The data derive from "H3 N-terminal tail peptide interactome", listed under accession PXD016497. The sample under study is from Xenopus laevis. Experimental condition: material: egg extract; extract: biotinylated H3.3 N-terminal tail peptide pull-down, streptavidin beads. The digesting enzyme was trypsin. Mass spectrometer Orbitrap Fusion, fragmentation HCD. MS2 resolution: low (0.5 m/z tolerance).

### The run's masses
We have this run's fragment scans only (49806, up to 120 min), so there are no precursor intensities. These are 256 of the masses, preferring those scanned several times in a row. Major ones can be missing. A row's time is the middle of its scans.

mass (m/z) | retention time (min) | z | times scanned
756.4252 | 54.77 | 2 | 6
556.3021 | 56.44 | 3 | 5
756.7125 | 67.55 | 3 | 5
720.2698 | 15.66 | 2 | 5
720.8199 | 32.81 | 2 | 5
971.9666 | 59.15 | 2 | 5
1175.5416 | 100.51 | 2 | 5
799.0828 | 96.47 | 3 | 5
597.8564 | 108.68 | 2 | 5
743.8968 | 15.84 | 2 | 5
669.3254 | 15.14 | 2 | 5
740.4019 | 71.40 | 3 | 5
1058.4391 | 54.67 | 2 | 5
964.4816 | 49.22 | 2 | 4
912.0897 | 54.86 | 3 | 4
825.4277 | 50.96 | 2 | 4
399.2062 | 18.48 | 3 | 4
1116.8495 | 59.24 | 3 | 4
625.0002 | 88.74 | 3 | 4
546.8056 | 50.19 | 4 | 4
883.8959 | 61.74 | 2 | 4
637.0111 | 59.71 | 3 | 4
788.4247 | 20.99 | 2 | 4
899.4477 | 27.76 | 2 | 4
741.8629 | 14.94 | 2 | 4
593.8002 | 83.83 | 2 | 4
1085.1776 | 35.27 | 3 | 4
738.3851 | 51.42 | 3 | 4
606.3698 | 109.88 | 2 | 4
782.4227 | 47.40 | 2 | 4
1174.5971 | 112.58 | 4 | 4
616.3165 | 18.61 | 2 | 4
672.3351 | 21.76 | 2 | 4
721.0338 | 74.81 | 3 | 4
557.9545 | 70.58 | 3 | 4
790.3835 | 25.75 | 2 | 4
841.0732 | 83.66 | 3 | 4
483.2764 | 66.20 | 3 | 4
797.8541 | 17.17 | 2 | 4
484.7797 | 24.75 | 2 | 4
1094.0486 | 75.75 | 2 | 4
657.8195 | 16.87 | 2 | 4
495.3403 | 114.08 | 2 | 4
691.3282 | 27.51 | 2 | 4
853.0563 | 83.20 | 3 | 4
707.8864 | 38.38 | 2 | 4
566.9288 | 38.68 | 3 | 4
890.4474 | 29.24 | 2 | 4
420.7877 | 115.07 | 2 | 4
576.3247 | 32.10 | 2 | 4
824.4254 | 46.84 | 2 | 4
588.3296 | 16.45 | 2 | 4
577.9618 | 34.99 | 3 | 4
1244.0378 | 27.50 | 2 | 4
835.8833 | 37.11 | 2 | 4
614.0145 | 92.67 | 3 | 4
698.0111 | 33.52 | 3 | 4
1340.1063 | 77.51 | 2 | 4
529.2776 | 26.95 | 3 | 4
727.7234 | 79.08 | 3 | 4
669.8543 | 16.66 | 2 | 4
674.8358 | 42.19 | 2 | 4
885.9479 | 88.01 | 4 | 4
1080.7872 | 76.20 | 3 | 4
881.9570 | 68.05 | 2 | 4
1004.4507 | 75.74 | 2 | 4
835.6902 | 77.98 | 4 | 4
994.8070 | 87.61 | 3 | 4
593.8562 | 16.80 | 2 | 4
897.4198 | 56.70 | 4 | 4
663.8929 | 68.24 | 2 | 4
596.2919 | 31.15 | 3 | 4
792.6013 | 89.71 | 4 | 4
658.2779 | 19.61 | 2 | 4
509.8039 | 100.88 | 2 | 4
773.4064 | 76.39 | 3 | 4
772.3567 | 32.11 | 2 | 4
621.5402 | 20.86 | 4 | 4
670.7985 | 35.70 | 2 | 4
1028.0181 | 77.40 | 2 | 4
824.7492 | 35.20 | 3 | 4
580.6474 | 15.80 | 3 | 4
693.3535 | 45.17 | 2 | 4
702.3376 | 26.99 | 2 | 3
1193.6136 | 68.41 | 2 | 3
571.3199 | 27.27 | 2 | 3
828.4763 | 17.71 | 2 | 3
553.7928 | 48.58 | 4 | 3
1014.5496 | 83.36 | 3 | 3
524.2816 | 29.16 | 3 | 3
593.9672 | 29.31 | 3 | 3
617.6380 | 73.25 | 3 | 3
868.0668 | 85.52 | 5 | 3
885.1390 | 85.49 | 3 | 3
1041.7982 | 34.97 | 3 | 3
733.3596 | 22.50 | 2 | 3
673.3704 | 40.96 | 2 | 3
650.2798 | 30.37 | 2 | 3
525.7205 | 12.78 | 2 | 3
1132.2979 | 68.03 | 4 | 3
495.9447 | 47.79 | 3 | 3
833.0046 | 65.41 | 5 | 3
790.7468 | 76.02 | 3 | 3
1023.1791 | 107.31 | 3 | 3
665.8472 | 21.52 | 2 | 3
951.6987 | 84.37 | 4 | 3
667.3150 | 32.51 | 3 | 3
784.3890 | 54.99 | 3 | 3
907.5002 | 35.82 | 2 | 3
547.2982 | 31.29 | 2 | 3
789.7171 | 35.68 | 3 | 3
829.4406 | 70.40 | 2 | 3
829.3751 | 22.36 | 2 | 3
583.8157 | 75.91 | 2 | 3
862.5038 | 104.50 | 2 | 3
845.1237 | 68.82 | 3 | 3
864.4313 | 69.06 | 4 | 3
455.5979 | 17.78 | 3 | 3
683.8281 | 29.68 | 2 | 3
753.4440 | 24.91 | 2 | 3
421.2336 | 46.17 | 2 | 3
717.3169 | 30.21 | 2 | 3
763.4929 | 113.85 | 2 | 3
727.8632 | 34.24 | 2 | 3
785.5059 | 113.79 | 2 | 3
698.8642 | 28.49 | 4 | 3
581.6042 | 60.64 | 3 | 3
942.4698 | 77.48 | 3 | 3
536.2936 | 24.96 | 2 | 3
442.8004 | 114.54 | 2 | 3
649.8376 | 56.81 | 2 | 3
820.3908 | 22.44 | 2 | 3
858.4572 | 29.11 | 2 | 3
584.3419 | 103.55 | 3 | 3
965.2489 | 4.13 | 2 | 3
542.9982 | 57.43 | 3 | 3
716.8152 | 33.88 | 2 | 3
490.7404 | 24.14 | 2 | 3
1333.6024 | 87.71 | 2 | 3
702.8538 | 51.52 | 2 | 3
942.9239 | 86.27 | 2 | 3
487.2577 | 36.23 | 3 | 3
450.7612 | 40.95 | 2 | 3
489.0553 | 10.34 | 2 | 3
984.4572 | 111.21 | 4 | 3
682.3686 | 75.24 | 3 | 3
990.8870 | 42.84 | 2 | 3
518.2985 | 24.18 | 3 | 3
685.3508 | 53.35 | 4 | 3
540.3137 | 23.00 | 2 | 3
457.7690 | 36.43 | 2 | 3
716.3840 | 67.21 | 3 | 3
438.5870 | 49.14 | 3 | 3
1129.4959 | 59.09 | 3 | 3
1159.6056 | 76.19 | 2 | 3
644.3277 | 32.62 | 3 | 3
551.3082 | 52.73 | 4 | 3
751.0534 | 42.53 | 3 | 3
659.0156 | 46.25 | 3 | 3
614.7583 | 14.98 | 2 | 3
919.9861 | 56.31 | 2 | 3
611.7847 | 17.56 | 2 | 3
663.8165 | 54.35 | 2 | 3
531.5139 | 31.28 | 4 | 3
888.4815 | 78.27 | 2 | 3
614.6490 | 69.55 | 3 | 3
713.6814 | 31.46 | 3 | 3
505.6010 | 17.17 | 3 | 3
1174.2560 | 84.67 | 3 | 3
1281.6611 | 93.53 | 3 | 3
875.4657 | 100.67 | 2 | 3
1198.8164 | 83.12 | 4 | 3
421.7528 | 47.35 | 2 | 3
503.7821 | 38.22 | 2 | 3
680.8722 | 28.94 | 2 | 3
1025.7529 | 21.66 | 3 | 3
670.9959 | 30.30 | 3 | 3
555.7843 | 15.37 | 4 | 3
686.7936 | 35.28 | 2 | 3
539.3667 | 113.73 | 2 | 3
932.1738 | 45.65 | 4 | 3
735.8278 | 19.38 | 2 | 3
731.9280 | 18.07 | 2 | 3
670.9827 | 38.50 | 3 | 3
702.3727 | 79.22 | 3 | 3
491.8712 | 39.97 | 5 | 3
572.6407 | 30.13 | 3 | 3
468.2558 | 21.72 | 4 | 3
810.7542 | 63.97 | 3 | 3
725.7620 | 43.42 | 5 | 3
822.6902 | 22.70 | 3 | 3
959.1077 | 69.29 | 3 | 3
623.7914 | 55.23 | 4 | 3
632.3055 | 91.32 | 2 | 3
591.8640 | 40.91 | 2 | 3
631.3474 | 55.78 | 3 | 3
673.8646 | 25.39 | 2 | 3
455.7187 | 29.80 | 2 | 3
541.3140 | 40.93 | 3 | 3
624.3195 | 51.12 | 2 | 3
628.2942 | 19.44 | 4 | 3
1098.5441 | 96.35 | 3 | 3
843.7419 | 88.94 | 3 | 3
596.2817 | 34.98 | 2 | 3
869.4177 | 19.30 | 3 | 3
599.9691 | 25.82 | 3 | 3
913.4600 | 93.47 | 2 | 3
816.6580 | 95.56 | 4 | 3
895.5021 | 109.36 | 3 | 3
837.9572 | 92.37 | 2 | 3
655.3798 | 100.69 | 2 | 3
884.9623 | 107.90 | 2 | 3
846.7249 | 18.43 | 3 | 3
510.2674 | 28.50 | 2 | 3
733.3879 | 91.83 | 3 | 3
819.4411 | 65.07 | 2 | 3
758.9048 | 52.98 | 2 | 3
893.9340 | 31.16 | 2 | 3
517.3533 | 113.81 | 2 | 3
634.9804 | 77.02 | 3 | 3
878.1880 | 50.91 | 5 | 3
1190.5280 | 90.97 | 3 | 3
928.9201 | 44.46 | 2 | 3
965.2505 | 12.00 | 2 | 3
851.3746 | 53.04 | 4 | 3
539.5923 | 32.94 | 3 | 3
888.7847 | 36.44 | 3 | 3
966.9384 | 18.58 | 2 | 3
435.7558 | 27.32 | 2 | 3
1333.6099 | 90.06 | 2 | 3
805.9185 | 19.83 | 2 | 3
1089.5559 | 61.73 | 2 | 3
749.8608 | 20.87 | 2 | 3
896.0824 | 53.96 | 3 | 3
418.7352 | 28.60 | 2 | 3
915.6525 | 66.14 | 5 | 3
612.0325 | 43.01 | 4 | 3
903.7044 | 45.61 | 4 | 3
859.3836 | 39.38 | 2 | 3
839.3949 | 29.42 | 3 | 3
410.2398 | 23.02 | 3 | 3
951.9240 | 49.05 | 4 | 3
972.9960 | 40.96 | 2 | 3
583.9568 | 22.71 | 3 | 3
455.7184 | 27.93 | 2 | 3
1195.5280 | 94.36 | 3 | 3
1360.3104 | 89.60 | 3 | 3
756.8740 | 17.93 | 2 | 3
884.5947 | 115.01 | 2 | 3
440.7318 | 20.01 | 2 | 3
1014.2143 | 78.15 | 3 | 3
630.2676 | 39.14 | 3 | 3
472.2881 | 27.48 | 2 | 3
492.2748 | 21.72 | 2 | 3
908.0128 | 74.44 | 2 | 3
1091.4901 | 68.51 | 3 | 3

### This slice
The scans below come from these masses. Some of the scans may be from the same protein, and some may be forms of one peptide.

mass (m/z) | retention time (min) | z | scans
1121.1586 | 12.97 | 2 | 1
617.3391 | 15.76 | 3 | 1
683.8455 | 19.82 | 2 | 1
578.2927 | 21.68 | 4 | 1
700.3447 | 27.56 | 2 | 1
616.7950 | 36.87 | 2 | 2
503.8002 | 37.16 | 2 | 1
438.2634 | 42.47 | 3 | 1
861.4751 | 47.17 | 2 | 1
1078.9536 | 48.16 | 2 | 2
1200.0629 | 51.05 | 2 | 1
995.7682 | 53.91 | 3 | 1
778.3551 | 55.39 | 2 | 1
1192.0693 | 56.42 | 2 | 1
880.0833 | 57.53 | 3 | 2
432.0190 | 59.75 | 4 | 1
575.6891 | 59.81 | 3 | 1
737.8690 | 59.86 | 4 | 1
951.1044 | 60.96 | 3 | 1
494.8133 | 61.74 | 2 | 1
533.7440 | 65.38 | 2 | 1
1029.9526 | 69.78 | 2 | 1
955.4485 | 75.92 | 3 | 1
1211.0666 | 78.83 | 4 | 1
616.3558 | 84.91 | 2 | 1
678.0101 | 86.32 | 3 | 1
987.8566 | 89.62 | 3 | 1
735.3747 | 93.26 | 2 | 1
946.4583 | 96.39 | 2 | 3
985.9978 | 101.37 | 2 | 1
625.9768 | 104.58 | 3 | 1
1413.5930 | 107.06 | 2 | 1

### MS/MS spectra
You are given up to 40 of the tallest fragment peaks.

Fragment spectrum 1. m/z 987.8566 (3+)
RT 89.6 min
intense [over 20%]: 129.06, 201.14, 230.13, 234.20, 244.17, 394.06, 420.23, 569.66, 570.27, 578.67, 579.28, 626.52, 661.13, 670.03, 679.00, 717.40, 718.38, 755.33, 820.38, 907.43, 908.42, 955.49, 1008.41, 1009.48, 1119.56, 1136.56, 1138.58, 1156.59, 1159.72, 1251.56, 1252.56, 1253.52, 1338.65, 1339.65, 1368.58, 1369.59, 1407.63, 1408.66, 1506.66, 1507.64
Peak identities:
y2 +SK	234.20
y4 +SV	420.23
y7 +PSL	717.40
y8 +C	820.38
y9 +S	907.43
y10 +T	1008.41
y11 +Q	1136.56
y12 +D	1251.56
y14 +GV	1407.63
y15 +V	1506.66
b4++	230.13
b7 +PSL	755.33
b9 +SL	955.49
b11 +NS	1156.59
b11++	579.28
b13++ +IS	679.00
y1-H2O	129.06
y11-NH3	1119.56
b11-H2O	1138.58
b13-H2O	1338.65
a2	201.14
y12++ or b12-H2O++	626.52
y7 iso1	718.38
y9 iso1	908.42
y10 iso1	1009.48
y12 iso1	1252.56
y14 iso1	1408.66
y15 iso1	1507.64
Sequence: DLTKPSLSLNSISVVGVDQTSCPSLSVSK
Confidence in the match: 0.99

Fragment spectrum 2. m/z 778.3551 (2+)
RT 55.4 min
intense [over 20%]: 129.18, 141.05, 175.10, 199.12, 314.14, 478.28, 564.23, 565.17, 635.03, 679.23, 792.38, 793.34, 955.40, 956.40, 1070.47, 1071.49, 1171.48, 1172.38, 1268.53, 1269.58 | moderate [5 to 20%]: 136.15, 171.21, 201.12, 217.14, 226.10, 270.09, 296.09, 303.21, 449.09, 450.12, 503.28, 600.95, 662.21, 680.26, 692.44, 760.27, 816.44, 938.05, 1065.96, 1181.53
Peak identities:
y1 +R	175.10
y2 +Q	303.21
y4 +NF	564.23
y5 +D	679.23
y6 +L	792.38
y7 +Y	955.40
y7++	478.28
y8 +D	1070.47
y9 +T	1171.48
y10 +P	1268.53
y10++	635.03
y5-NH3	662.21
b2-H2O	141.05
b3-H2O	270.09
Y immonium	136.15
y4 iso1	565.17
y5 iso1	680.26
y6 iso1	793.34
y7 iso1	956.40
y8 iso1	1071.49
y9 iso1	1172.38
y10 iso1	1269.58
Sequence: ASEPTDYLDNFQR
Confidence in the match: 0.99

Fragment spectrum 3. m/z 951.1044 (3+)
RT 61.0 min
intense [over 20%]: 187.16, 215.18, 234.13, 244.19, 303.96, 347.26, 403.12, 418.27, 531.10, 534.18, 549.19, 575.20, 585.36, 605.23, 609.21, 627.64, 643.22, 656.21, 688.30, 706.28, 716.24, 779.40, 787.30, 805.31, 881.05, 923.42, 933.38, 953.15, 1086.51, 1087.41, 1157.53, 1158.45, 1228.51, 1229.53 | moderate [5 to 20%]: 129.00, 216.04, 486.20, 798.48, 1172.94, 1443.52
Peak identities: no assignments
Sequence: unknown

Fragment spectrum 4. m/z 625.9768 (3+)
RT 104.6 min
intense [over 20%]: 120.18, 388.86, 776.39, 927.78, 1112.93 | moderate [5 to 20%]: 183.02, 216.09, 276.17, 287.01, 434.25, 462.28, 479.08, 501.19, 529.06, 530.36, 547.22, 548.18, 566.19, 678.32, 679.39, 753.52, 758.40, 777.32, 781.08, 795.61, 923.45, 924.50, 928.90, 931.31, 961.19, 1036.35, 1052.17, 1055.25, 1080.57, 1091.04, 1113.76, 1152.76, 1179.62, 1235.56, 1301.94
Peak identities:
y5	479.08
y6 +S	566.19
y7 +L	679.39
y8 +P	776.39
y8++	388.86
y9 +F	923.45
y14++	795.61
b2 +TN	216.09
b3 +A	287.01
b4 +F	434.25
b5 +I	547.22
b6 +M	678.32
y8-H2O	758.40
b5-NH3	530.36
b10-H2O	1179.62
F immonium	120.18
y8 iso1	777.32
y9 iso1	924.50
Sequence: TNAFIMFQFPLSCGATK
Confidence in the match: 0.99

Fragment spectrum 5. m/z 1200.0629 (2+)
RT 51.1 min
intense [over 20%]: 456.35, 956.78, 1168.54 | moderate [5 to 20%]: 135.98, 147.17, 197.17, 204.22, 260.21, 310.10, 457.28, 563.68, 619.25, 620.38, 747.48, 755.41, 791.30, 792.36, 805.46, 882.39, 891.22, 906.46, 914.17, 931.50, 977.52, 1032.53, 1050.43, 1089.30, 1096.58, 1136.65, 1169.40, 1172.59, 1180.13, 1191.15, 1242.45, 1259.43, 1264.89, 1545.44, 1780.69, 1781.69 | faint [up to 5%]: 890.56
Peak identities:
y1 +K	147.17
y2 +I	260.21
y5 +YPV	619.25
y7 +GD	791.30
y8 +D	906.46
b9	1096.58
b12++ +YYA	747.48
b15 +DGD	1780.69
b10-NH3	1242.45
y4 or b4	456.35
precursor-H2O++	1191.15
Y immonium	135.98
b15 iso1	1781.69
Sequence: IARDM(ox)QYTTYYADGDYPVIK
Confidence in the match: 0.90

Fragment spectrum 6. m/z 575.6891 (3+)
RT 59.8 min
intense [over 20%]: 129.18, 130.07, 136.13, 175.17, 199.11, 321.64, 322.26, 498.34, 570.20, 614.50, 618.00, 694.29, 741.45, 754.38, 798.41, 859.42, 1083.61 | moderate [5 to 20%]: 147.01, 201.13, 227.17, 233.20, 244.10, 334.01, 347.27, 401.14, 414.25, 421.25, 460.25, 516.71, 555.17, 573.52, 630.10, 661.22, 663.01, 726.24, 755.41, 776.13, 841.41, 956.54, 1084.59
Peak identities:
y1 +R	175.17
y5++	321.64
y8++ +FLE	516.71
y10++ +PV	614.50
b2 +IL	227.17
b4 +RD	498.34
b6 +PV	694.29
b7 +F	841.41
b7++	421.25
b9 +LE	1083.61
b13++	776.13
y6-NH3	754.38
y11-H2O++	663.01
a2	199.11
y6-NH3 iso1	755.41
b9 iso1	1084.59
Sequence: ILRDPVFLEVRVLR
Confidence in the match: 0.90

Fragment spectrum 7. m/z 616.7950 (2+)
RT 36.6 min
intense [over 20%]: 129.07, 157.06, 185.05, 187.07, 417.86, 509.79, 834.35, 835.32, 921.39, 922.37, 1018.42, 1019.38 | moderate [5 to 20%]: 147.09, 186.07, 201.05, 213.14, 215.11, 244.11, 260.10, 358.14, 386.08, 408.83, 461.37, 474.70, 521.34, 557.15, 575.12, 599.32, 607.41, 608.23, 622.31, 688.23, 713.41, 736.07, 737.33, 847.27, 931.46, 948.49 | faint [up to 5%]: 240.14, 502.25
Peak identities:
y1 +K	147.09
y2 +I	260.10
y5 +CSA	521.34
y6 +T	622.31
y7 +D	737.33
y8 +P	834.35
y8++	417.86
y9 +S	921.39
y9++	461.37
y10 +P	1018.42
y10++	509.79
b2 +DV	215.11
y1-H2O	129.07
y8-H2O++	408.83
a2	187.07
y8 iso1	835.32
y9 iso1	922.37
y10 iso1	1019.38
Sequence: DVPSPDTCSAIK
Confidence in the match: 0.99

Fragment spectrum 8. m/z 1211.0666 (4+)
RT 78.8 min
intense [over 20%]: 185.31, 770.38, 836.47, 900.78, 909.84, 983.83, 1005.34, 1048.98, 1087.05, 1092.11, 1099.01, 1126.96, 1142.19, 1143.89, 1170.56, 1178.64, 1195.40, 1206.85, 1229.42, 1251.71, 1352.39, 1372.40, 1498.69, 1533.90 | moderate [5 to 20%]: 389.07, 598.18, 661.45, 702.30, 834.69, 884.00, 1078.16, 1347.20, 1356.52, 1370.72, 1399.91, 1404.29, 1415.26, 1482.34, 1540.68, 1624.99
Peak identities: no assignments
Sequence: not identified

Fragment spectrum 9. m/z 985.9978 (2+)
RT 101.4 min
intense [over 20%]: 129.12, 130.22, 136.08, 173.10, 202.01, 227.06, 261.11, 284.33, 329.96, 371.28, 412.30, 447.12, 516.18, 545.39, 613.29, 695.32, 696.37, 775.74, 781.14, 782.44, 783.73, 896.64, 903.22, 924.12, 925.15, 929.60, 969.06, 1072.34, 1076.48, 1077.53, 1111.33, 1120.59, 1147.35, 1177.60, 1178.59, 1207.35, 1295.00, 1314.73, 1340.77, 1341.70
Peak identities:
y3 +PVR	371.28
y6 +PLN	695.32
y7 +S	782.44
y8 +F	929.60
y9 +F	1076.48
y10 +T	1177.60
y11 +Y	1340.77
b2 +AT	173.10
b6-H2O	613.29
Y immonium	136.08
y6 iso1	696.37
y10 iso1	1178.59
Sequence: ATETDIYTFFSPLNPVR
Confidence in the match: 0.99

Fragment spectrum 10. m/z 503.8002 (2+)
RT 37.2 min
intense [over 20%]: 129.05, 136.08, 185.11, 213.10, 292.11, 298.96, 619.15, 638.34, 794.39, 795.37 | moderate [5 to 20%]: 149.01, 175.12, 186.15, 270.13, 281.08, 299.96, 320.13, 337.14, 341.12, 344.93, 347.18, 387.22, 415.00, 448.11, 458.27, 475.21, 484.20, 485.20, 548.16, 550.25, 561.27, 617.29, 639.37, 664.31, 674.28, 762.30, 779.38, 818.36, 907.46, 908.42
Peak identities:
y3 +ISK	347.18
y4 +Q	475.21
y5 +Y	638.34
y5++	320.13
y7 +GV	794.39
y8 +L	907.46
b2 +VL	213.10
b3 +G	270.13
y1-H2O	129.05
y4-NH3	458.27
a2	185.11
a4	341.12
Y immonium	136.08
y5 iso1	639.37
y8 iso1	908.42
Sequence: VLGVYQISK
Confidence in the match: 0.99

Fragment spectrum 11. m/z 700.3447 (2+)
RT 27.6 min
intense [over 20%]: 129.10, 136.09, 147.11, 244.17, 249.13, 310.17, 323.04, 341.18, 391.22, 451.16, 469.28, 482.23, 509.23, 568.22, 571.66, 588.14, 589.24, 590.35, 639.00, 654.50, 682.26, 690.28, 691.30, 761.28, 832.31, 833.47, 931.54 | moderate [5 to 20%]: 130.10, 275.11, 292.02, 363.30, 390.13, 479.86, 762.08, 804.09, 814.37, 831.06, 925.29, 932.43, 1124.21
Peak identities:
y1 +K	147.11
y4 +GEG	390.13
y6 +AQ	589.24
y7 +T	690.28
y8 +A	761.28
y9 +A	832.31
y10 +V	931.54
b4	341.18
b5 +Q	469.28
b6 +V	568.22
y1-H2O	129.10
y9-H2O	814.37
b4-H2O	323.04
b5-H2O	451.16
a8	682.26
y9 iso1	833.47
y10 iso1	932.43
Sequence: (pyro)-QGATQVAATAQGEGK
Confidence in the match: 0.99

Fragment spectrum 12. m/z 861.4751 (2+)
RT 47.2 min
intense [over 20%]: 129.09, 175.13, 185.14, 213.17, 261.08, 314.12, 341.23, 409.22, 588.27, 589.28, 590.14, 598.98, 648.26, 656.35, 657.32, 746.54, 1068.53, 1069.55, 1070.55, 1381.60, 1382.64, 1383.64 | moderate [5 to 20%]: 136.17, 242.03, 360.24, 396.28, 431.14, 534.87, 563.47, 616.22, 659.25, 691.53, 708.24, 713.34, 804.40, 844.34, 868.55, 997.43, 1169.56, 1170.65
Peak identities:
y2 +NK	261.08
y3 +V	360.24
y4 +A	431.14
y6 +PQ	656.35
y10	1068.53
y10++	534.87
y11 +T	1169.56
y13 +PD	1381.60
y13++	691.53
b2 +VL	213.17
b3 +Q	341.23
y1-H2O	129.09
y14-H2O++	746.54
a2	185.14
y6 iso1	657.32
y11 iso1	1170.65
Sequence: VLQPDTPTTLPQAVNK
Confidence in the match: 0.99

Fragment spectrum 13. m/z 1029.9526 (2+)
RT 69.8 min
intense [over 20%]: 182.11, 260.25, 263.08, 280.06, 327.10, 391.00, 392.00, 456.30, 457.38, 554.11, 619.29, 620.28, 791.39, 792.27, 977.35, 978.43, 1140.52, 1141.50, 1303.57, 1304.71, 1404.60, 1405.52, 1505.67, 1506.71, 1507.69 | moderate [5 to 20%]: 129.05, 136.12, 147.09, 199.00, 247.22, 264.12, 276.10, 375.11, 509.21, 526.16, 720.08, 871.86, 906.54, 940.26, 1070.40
Against scan 5, this peptide measures about 340.22 Da lighter. Recurring here: scan 5's y1, y2, y5, y7 and y8.
Peak identities:
y1 +K	147.09
y2 +I	260.25
y4 +PV	456.30
y5 +Y	619.29
y7 +GD	791.39
y8 +D	906.54
y9 +A	977.35
y10 +Y	1140.52
y11 +Y	1303.57
y12 +T	1404.60
y13 +T	1505.67
b2 +DM(ox)	263.08
b3 +Q	391.00
b4 +Y	554.11
y1-H2O	129.05
a4	526.16
Y immonium	136.12
b3 iso1	392.00
y4 iso1	457.38
y9 iso1	978.43
y11 iso1	1304.71
Sequence: DM(ox)QYTTYYADGDYPVIK
Confidence in the match: 0.99

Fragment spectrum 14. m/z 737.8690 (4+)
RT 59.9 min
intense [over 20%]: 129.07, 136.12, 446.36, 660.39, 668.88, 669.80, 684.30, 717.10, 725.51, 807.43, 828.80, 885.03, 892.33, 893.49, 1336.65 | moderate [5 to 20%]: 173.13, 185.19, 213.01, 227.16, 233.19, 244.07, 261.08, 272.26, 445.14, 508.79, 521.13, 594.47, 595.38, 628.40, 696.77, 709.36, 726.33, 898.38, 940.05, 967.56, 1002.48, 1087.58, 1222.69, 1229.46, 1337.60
Peak identities:
y4	521.13
y4++	261.08
y12	1336.65
y13++ +N	725.51
y14++ +Y	807.43
b12	1222.69
y8 or y16++	892.33
Y immonium	136.12
y12 iso1	1337.60
Sequence: VKPAQALIDNDGLYNPECDTNGVFKAR
Confidence in the match: 0.90

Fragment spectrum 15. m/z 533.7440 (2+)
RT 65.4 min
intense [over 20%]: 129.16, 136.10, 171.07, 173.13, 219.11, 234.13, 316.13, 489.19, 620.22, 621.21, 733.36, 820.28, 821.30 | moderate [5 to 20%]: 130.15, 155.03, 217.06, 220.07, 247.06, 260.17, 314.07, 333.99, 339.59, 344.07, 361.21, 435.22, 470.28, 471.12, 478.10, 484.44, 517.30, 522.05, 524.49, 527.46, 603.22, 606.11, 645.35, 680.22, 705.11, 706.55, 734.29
Peak identities:
y2 +WR	361.21
y3 +Q	489.19
y4 +M	620.22
y5 +I	733.36
y6 +S	820.28
b2 +DM	247.06
b3 +S	333.99
y2-NH3	344.07
y3-H2O	471.12
y4-NH3	603.22
b3-H2O	316.13
a2	219.11
y4 iso1	621.21
y5 iso1	734.29
y6 iso1	821.30
Sequence: DMSIMQWR
Confidence in the match: 0.99

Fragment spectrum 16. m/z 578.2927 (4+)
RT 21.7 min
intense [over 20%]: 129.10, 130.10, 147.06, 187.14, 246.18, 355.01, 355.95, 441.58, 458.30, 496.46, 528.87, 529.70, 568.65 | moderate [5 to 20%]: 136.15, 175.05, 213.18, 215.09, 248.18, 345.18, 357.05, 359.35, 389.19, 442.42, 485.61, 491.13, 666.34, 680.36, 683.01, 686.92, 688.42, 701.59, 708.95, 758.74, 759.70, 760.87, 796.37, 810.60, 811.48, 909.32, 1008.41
Peak identities: no assignments
Sequence: none found

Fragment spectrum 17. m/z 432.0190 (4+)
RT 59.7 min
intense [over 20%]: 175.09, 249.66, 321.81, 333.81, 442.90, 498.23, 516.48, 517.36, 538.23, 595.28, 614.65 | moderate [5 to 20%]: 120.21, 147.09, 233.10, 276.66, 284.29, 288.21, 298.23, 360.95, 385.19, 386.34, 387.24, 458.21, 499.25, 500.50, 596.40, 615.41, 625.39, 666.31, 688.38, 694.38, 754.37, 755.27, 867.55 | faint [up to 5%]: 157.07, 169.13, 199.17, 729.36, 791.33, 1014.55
The same neutral mass as scan 6, in a different charge state and at about the same time. Shared peaks include that scan's b4, b6, y1, y5++, y8++ and y10++.
Peak identities:
y1 +R	175.09
y2 +L	288.21
y5++ +VRV	321.81
y6++ +E	386.34
y7++ +L	442.90
y8++ +F	516.48
y10++ +PV	614.65
y13+++ +LRD	538.23
b4	498.23
b4++	249.66
b5 +P	595.28
b5++	298.23
b6 +V	694.38
y1-H2O	157.07
y5-NH3	625.39
y6-NH3	754.37
y7-NH3	867.55
y8-NH3	1014.55
a2	199.17
a6	666.31
F immonium	120.21
b5 iso1	596.40
y6-NH3 iso1	755.27
Sequence: ILRDPVFLEVRVLR
Confidence in the match: 0.99

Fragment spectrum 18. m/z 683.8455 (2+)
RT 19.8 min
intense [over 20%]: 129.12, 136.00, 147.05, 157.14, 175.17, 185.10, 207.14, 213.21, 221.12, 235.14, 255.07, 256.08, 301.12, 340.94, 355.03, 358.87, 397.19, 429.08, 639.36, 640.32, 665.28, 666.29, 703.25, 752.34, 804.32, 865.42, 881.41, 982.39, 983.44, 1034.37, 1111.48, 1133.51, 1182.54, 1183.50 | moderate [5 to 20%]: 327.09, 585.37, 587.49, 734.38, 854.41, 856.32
Peak identities:
y1 +K	147.05
y3 +SY	397.19
y5 +NQ	639.36
y6 +L	752.34
y7 +E	881.41
y8 +T	982.39
y9 +E	1111.48
y10 +A	1182.54
b2 +LA	185.10
y1-H2O	129.12
y6-H2O	734.38
a2	157.14
Y immonium	136.00
y5 iso1	640.32
y8 iso1	983.44
y10 iso1	1183.50
Sequence: LAAETELNQSYK
Confidence in the match: 0.99

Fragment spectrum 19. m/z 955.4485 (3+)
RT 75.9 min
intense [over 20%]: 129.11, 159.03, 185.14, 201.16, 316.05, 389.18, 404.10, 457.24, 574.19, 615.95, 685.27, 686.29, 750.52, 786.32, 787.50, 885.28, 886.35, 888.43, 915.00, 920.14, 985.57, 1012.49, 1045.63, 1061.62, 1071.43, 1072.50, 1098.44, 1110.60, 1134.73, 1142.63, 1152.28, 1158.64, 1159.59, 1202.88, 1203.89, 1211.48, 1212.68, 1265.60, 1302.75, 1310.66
Peak identities:
y4	457.24
y7 +GGN	685.27
y8 +T	786.32
y9 +V	885.28
y11 +NV	1098.44
y12 +L	1211.48
b5	574.19
b11	1152.28
W immonium	159.03
y8 iso1	787.50
y9 iso1	886.35
Sequence: SHEYGSTTSDSLWDSLNVVTGGNPNVK
Confidence in the match: 0.90

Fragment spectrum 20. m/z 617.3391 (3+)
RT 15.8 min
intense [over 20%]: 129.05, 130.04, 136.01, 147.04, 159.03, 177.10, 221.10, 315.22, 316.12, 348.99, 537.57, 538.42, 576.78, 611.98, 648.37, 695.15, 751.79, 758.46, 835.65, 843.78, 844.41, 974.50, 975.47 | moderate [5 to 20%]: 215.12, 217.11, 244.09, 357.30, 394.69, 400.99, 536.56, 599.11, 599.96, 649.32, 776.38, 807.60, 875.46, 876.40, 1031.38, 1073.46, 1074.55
Peak identities:
y1 +K	147.04
y5	648.37
y6 +K	776.38
y7 +V	875.46
y8 +V	974.50
y9 +V	1073.46
y12++ +SEV	695.15
y13++ +I	751.79
y15++ +GQ	844.41
b2 +YG	221.10
b3 +Q	348.99
b10	1074.55
y1-H2O	129.05
y9++ or b10++	537.57
Y immonium	136.01
Sequence: YGQISEVVVVKDRETK
Confidence in the match: 0.99

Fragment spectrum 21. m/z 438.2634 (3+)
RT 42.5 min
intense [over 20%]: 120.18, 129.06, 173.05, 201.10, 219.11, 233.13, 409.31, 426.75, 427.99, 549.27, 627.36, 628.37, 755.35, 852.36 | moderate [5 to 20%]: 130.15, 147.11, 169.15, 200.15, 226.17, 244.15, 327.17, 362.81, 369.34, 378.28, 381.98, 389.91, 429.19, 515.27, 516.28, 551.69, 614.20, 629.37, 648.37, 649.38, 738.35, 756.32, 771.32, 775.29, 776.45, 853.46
Peak identities:
y1 +K	147.11
y2 +P	244.15
y6	627.36
y7 +Q	755.35
y7++	378.28
y8 +P	852.36
y8++	426.75
y1-H2O	129.06
y2-H2O	226.17
y7-NH3	738.35
a2	233.13
F immonium	120.18
y6 iso1	628.37
y7 iso1	756.32
y8 iso1	853.46
Sequence: LFSLPQGGRLPK
Confidence in the match: 0.85

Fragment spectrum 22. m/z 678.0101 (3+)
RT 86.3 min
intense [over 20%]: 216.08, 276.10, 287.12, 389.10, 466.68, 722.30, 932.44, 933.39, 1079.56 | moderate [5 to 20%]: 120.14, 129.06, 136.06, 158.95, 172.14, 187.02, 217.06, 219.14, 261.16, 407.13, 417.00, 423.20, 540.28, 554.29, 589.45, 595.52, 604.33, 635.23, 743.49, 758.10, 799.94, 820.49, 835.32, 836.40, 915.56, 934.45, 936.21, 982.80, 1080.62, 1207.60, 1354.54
Compared with scan 4, the neutral mass is about 156.10 Da heavier. Shared peaks include that scan's b2 and b3. Moved by the same mass, divided by the ion's charge: scan 4's y5 to 635.23 (y6 here), y6 to 722.30 (y7 here), y7 to 835.32 (y8 here), y8 to 932.44 (y9 here), y8++ to 466.68 (y9++ here).
Peak identities:
y6	635.23
y7 +S	722.30
y8 +L	835.32
y9 +P	932.44
y9++	466.68
y10 +F	1079.56
y10++	540.28
y11 +Q	1207.60
y11++	604.33
y12 +F	1354.54
y13++ +M	743.49
y14++ +I	799.94
b2 +TN	216.08
b3 +A	287.12
y11-H2O++	595.52
F immonium	120.14
y8 iso1	836.40
y9 iso1	933.39
y10 iso1	1080.62
Sequence: TNAFIMFQFPLSCGATKR
Confidence in the match: 0.99

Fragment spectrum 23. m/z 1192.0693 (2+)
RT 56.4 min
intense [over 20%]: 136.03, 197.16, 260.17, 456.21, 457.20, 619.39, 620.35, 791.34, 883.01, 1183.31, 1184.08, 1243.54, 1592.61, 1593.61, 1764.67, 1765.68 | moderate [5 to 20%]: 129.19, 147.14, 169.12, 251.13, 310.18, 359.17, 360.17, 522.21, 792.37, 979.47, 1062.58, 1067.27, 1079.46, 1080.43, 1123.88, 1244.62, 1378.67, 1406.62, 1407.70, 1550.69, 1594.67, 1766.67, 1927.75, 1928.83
Against scan 5, this peptide measures about 15.99 Da lighter. Recurring here: scan 5's y1, y2, y5 and y7. Shifted by that mass: scan 5's b9 to 1080.43, b15 to 1764.67.
Peak identities:
y1 +K	147.14
y2 +I	260.17
y3 +V	359.17
y5 +YP	619.39
y7 +GD	791.34
b8	979.47
b9 +T	1080.43
b10 +Y	1243.54
b11 +Y	1406.62
b13 +AD	1592.61
b15 +GD	1764.67
b15++	883.01
b4 or y4	456.21
b18++ or b9-H2O	1062.58
b16 or y16	1927.75
precursor-H2O++	1183.31
Y immonium	136.03
y5 iso1	620.35
y7 iso1	792.37
b10 iso1	1244.62
Sequence: IARDMQYTTYYADGDYPVIK
Confidence in the match: 0.99

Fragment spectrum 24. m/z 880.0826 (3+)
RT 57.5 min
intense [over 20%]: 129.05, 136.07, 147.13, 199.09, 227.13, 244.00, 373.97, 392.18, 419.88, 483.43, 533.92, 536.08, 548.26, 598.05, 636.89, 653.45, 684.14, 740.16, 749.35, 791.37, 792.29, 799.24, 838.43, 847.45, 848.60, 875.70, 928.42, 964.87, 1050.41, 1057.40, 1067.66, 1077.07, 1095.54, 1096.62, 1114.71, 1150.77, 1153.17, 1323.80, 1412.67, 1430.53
Peak identities:
y1 +K	147.13
y4 +SSA	392.18
y6 +YE	684.14
y7 +D	799.24
y8 +E	928.42
y9 +E	1057.40
y12 +DEE	1430.53
y18++	1050.41
b2 +LL	227.13
b8	838.43
b8++	419.88
b10 +QE	1095.54
b10++	548.26
b12 +LD	1323.80
b14++ +EE	791.37
y1-H2O	129.05
b12-H2O++	653.45
a2	199.09
a10	1067.66
Y immonium	136.07
b10 iso1	1096.62
Sequence: LLVRGLGEQELDEEEEDYESSAK
Confidence in the match: 0.99

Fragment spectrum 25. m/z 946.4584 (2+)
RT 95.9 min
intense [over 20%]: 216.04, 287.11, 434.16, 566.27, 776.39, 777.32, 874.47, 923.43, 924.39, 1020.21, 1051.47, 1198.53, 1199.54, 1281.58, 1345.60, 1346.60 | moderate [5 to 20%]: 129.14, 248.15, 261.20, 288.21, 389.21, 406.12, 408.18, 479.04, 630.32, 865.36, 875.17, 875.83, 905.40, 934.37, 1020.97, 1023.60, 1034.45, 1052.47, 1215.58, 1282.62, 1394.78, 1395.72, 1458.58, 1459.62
Against scan 4, the neutral mass is about 15.99 Da heavier. Shared peaks include scan 4's b2, b3, b4, y5, y6, y8 and y9.
Peak identities:
y2 +TK	248.15
y5 +CGA	479.04
y6 +S	566.27
y8 +PL	776.39
y9 +F	923.43
y10 +Q	1051.47
y11 +F	1198.53
y12 +M(ox)	1345.60
y13 +I	1458.58
b2 +TN	216.04
b3 +A	287.11
b4 +F	434.16
y1-H2O	129.14
y9-H2O	905.40
y10-NH3	1034.45
b12-H2O	1395.72
a4	406.12
y8 iso1	777.32
y9 iso1	924.39
y10 iso1	1052.47
y11 iso1	1199.54
y12 iso1	1346.60
y13 iso1	1459.62
Sequence: TNAFIM(ox)FQFPLSCGATK
Confidence in the match: 0.99

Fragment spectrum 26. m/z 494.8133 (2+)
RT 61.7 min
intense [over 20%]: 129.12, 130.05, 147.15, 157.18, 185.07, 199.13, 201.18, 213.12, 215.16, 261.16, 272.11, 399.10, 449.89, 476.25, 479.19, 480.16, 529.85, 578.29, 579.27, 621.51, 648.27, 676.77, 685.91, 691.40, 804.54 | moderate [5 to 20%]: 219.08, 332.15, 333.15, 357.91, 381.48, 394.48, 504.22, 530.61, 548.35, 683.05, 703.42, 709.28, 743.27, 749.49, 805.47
Peak identities:
y1 +K	147.15
y2 +N	261.16
y3 +A	332.15
y4 +F	479.19
y5 +V	578.29
y6 +I	691.40
y7 +L	804.54
b2 +AI	185.07
y1-H2O	129.12
a2	157.18
y7 iso1	805.47
Sequence: AILIVFANK
Confidence in the match: 0.99

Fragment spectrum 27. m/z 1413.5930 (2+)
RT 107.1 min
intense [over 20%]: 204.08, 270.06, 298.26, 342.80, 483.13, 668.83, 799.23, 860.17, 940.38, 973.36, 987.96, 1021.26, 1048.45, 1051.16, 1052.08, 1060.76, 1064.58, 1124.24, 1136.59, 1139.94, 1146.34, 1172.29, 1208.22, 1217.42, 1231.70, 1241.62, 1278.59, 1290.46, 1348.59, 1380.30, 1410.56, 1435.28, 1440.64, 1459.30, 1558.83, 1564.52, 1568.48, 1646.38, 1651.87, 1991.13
Peak identities: no assignments
Sequence: no confident match

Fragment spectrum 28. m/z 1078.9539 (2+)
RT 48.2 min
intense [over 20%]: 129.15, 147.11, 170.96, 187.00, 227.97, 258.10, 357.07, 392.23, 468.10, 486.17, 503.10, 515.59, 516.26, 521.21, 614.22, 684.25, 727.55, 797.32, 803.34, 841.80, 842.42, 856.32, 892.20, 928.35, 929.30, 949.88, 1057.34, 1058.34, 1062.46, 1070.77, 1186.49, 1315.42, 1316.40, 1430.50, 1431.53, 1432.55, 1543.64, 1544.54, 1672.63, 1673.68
Compared with scan 24, the neutral mass is about 481.33 Da lighter. The peaks in common include scan 24's y1, y4, y6, y8, y9 and y12. Shifted by that mass: that scan's b8 to 357.07 (b4 here), b10 to 614.22 (b6 here), b12 to 842.42 (b8 here).
Peak identities:
y1 +K	147.11
y4 +SSA	392.23
y5 +E	521.21
y6 +Y	684.25
y8 +ED	928.35
y9 +E	1057.34
y10 +E	1186.49
y11 +E	1315.42
y12 +D	1430.50
y13 +L	1543.64
y14 +E	1672.63
b2 +GL	170.96
b3 +G	227.97
b4 +E	357.07
b6 +QE	614.22
b7 +L	727.55
b8 +D	842.42
y1-H2O	129.15
y5-H2O	503.10
b5-NH3	468.10
precursor-NH3++	1070.77
y8 iso1	929.30
y9 iso1	1058.34
y11 iso1	1316.40
y12 iso1	1431.53
y14 iso1	1673.68
Sequence: GLGEQELDEEEEDYESSAK
Confidence in the match: 0.99

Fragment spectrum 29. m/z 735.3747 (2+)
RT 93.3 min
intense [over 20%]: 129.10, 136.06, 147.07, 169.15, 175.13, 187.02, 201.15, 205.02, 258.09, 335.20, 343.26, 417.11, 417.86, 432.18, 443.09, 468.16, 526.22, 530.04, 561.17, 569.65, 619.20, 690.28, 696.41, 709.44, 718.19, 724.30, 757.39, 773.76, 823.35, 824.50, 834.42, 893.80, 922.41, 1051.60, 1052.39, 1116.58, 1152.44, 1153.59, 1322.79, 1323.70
Peak identities:
y1 +R	175.13
y3 +WA	432.18
y4 +E	561.17
y5 +Y	724.30
y6 +V	823.35
y7 +V	922.41
y8 +E	1051.60
y8++	526.22
y9 +T	1152.44
y11 +GL	1322.79
b2 +FG	205.02
b2-H2O	187.02
Y immonium	136.06
y6 iso1	824.50
y9 iso1	1153.59
y11 iso1	1323.70
Sequence: FGLTEVVYEWAR
Confidence in the match: 0.99

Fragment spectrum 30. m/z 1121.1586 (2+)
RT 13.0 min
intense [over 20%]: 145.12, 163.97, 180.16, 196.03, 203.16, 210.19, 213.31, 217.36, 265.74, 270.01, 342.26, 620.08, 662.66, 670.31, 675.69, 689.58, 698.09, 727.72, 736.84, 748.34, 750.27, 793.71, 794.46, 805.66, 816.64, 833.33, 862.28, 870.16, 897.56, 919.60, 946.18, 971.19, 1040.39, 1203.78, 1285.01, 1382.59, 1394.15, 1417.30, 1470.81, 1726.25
Peak identities: no assignments
Sequence: none found

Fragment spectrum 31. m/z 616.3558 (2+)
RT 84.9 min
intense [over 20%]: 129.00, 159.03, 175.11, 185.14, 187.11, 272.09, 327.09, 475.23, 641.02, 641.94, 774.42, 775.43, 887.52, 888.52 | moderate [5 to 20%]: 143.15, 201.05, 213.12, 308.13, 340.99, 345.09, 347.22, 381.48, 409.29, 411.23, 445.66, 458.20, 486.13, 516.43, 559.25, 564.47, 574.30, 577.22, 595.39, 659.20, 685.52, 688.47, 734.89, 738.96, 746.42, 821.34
Peak identities:
y3 +SLK	347.22
y4 +Q	475.23
y5 +V	574.30
y7 +SL	774.42
y8 +L	887.52
b3 +GTW	345.09
b4 +L	458.20
y1-H2O	129.00
b3-H2O	327.09
y7 iso1	775.43
y8 iso1	888.52
Sequence: GTWLSLVQSLK
Confidence in the match: 0.99

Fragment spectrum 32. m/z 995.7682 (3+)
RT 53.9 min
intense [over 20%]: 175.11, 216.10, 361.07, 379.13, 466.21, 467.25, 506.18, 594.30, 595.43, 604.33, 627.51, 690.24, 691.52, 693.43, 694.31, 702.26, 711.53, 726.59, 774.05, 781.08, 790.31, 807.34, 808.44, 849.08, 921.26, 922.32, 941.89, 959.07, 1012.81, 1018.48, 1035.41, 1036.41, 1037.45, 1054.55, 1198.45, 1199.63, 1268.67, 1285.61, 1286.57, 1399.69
Peak identities:
y1 +R	175.11
y3 +GF	379.13
y4 +S	466.21
y5 +Q	594.30
y6 +V	693.43
y7 +N	807.34
y9 +NN	1035.41
y10 +Y	1198.45
y11 +S	1285.61
y12 +N	1399.69
y13++ +F	774.05
b2 +SQ	216.10
b8	790.31
y3-H2O	361.07
y11-NH3	1268.67
y4 iso1	467.25
y5 iso1	595.43
y7 iso1	808.44
y9 iso1	1036.41
Sequence: SQNGFGAQNYNGNSFNSYNNNVQSGFR
Confidence in the match: 0.99

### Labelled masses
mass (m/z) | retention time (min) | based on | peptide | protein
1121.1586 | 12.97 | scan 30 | unknown | -
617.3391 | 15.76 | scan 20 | YGQISEVVVVKDRETK | cirbp-b
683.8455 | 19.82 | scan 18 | LAAETELNQSYK | ipo8.L
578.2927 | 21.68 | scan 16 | unknown | -
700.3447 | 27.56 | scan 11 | (pyro)-QGATQVAATAQGEGK | ybx2-a
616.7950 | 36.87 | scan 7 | DVPSPDTCSAIK | zp4.S
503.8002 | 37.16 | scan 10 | VLGVYQISK | eml4
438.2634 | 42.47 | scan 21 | LFSLPQGGRLPK | zar2.L (or a close relative)
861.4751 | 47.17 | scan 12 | VLQPDTPTTLPQAVNK | eml4
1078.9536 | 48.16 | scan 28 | GLGEQELDEEEEDYESSAK | lnpep.L
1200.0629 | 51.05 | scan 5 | IARDM(ox)QYTTYYADGDYPVIK | zp4.S
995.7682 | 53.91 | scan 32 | SQNGFGAQNYNGNSFNSYNNNVQSGFR | Probable ATP-dependent RNA helicase DDX5 (A0A974BU70)
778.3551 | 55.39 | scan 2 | ASEPTDYLDNFQR | zar2.L
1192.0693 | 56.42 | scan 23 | IARDMQYTTYYADGDYPVIK | zp4.S
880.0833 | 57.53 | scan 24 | LLVRGLGEQELDEEEEDYESSAK | lnpep.L
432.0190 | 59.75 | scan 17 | ILRDPVFLEVRVLR | zp4.S
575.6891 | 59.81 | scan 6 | ILRDPVFLEVRVLR | zp4.S
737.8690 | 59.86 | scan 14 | VKPAQALIDNDGLYNPECDTNGVFKAR | Thyroglobulin type-1 domain-containing protein (A0A974CS18)
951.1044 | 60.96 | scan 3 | unknown | -
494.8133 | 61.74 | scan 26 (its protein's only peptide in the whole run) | AILIVFANK | arl1.S (rests on one peptide)
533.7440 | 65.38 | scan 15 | DMSIMQWR | eml4
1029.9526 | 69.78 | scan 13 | DM(ox)QYTTYYADGDYPVIK | zp4.S
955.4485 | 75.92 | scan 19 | SHEYGSTTSDSLWDSLNVVTGGNPNVK | lnpep.L
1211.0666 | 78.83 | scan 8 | unknown | -
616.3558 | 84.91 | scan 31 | GTWLSLVQSLK | skiv2l.L
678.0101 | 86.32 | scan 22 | TNAFIMFQFPLSCGATKR | zp4.S
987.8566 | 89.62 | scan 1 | DLTKPSLSLNSISVVGVDQTSCPSLSVSK | zp4.S
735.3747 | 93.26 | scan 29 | FGLTEVVYEWAR | skiv2l.L
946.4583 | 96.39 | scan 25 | TNAFIM(ox)FQFPLSCGATK | zp4.S
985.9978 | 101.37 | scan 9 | ATETDIYTFFSPLNPVR | hnrnph1.L
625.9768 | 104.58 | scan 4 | TNAFIMFQFPLSCGATK | zp4.S
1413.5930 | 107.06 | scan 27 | unknown | -

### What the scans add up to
- Scans 1, 4, 5, 6, 7, 13, 17, 22, 23 and 25: 7 peptides of Zona pellucida sperm-binding protein 4 (zp4.S, Q91673). These scans cover residues 130-141, 197-243 and 317-350 of its 544 residues.
- Scans 2 and 21: 2 peptides of Zygote arrest protein 2.L (zar2.L, K7SGN7). These scans cover residues 42-54 and 135-146 of its 307 residues. 1 of the peptides could also come from a close relative.
- Scans 10, 12 and 15: 3 peptides of Echinoderm microtubule-associated protein-like 4 (eml4, Q2TAF3). These scans cover residues 437-445, 798-805 and 834-849 of its 927 residues.
- Scans 19, 24 and 28: 3 peptides of Leucyl-cystinyl aminopeptidase (lnpep.L, Q5U5D5). These scans cover residues 52-74 and 576-602 of its 1024 residues.
- Scans 29 and 31: 2 peptides of Helicase SKI2W (skiv2l.L, A0A8J1LGY7). These scans cover residues 552-562 and 1170-1181 of its 1249 residues.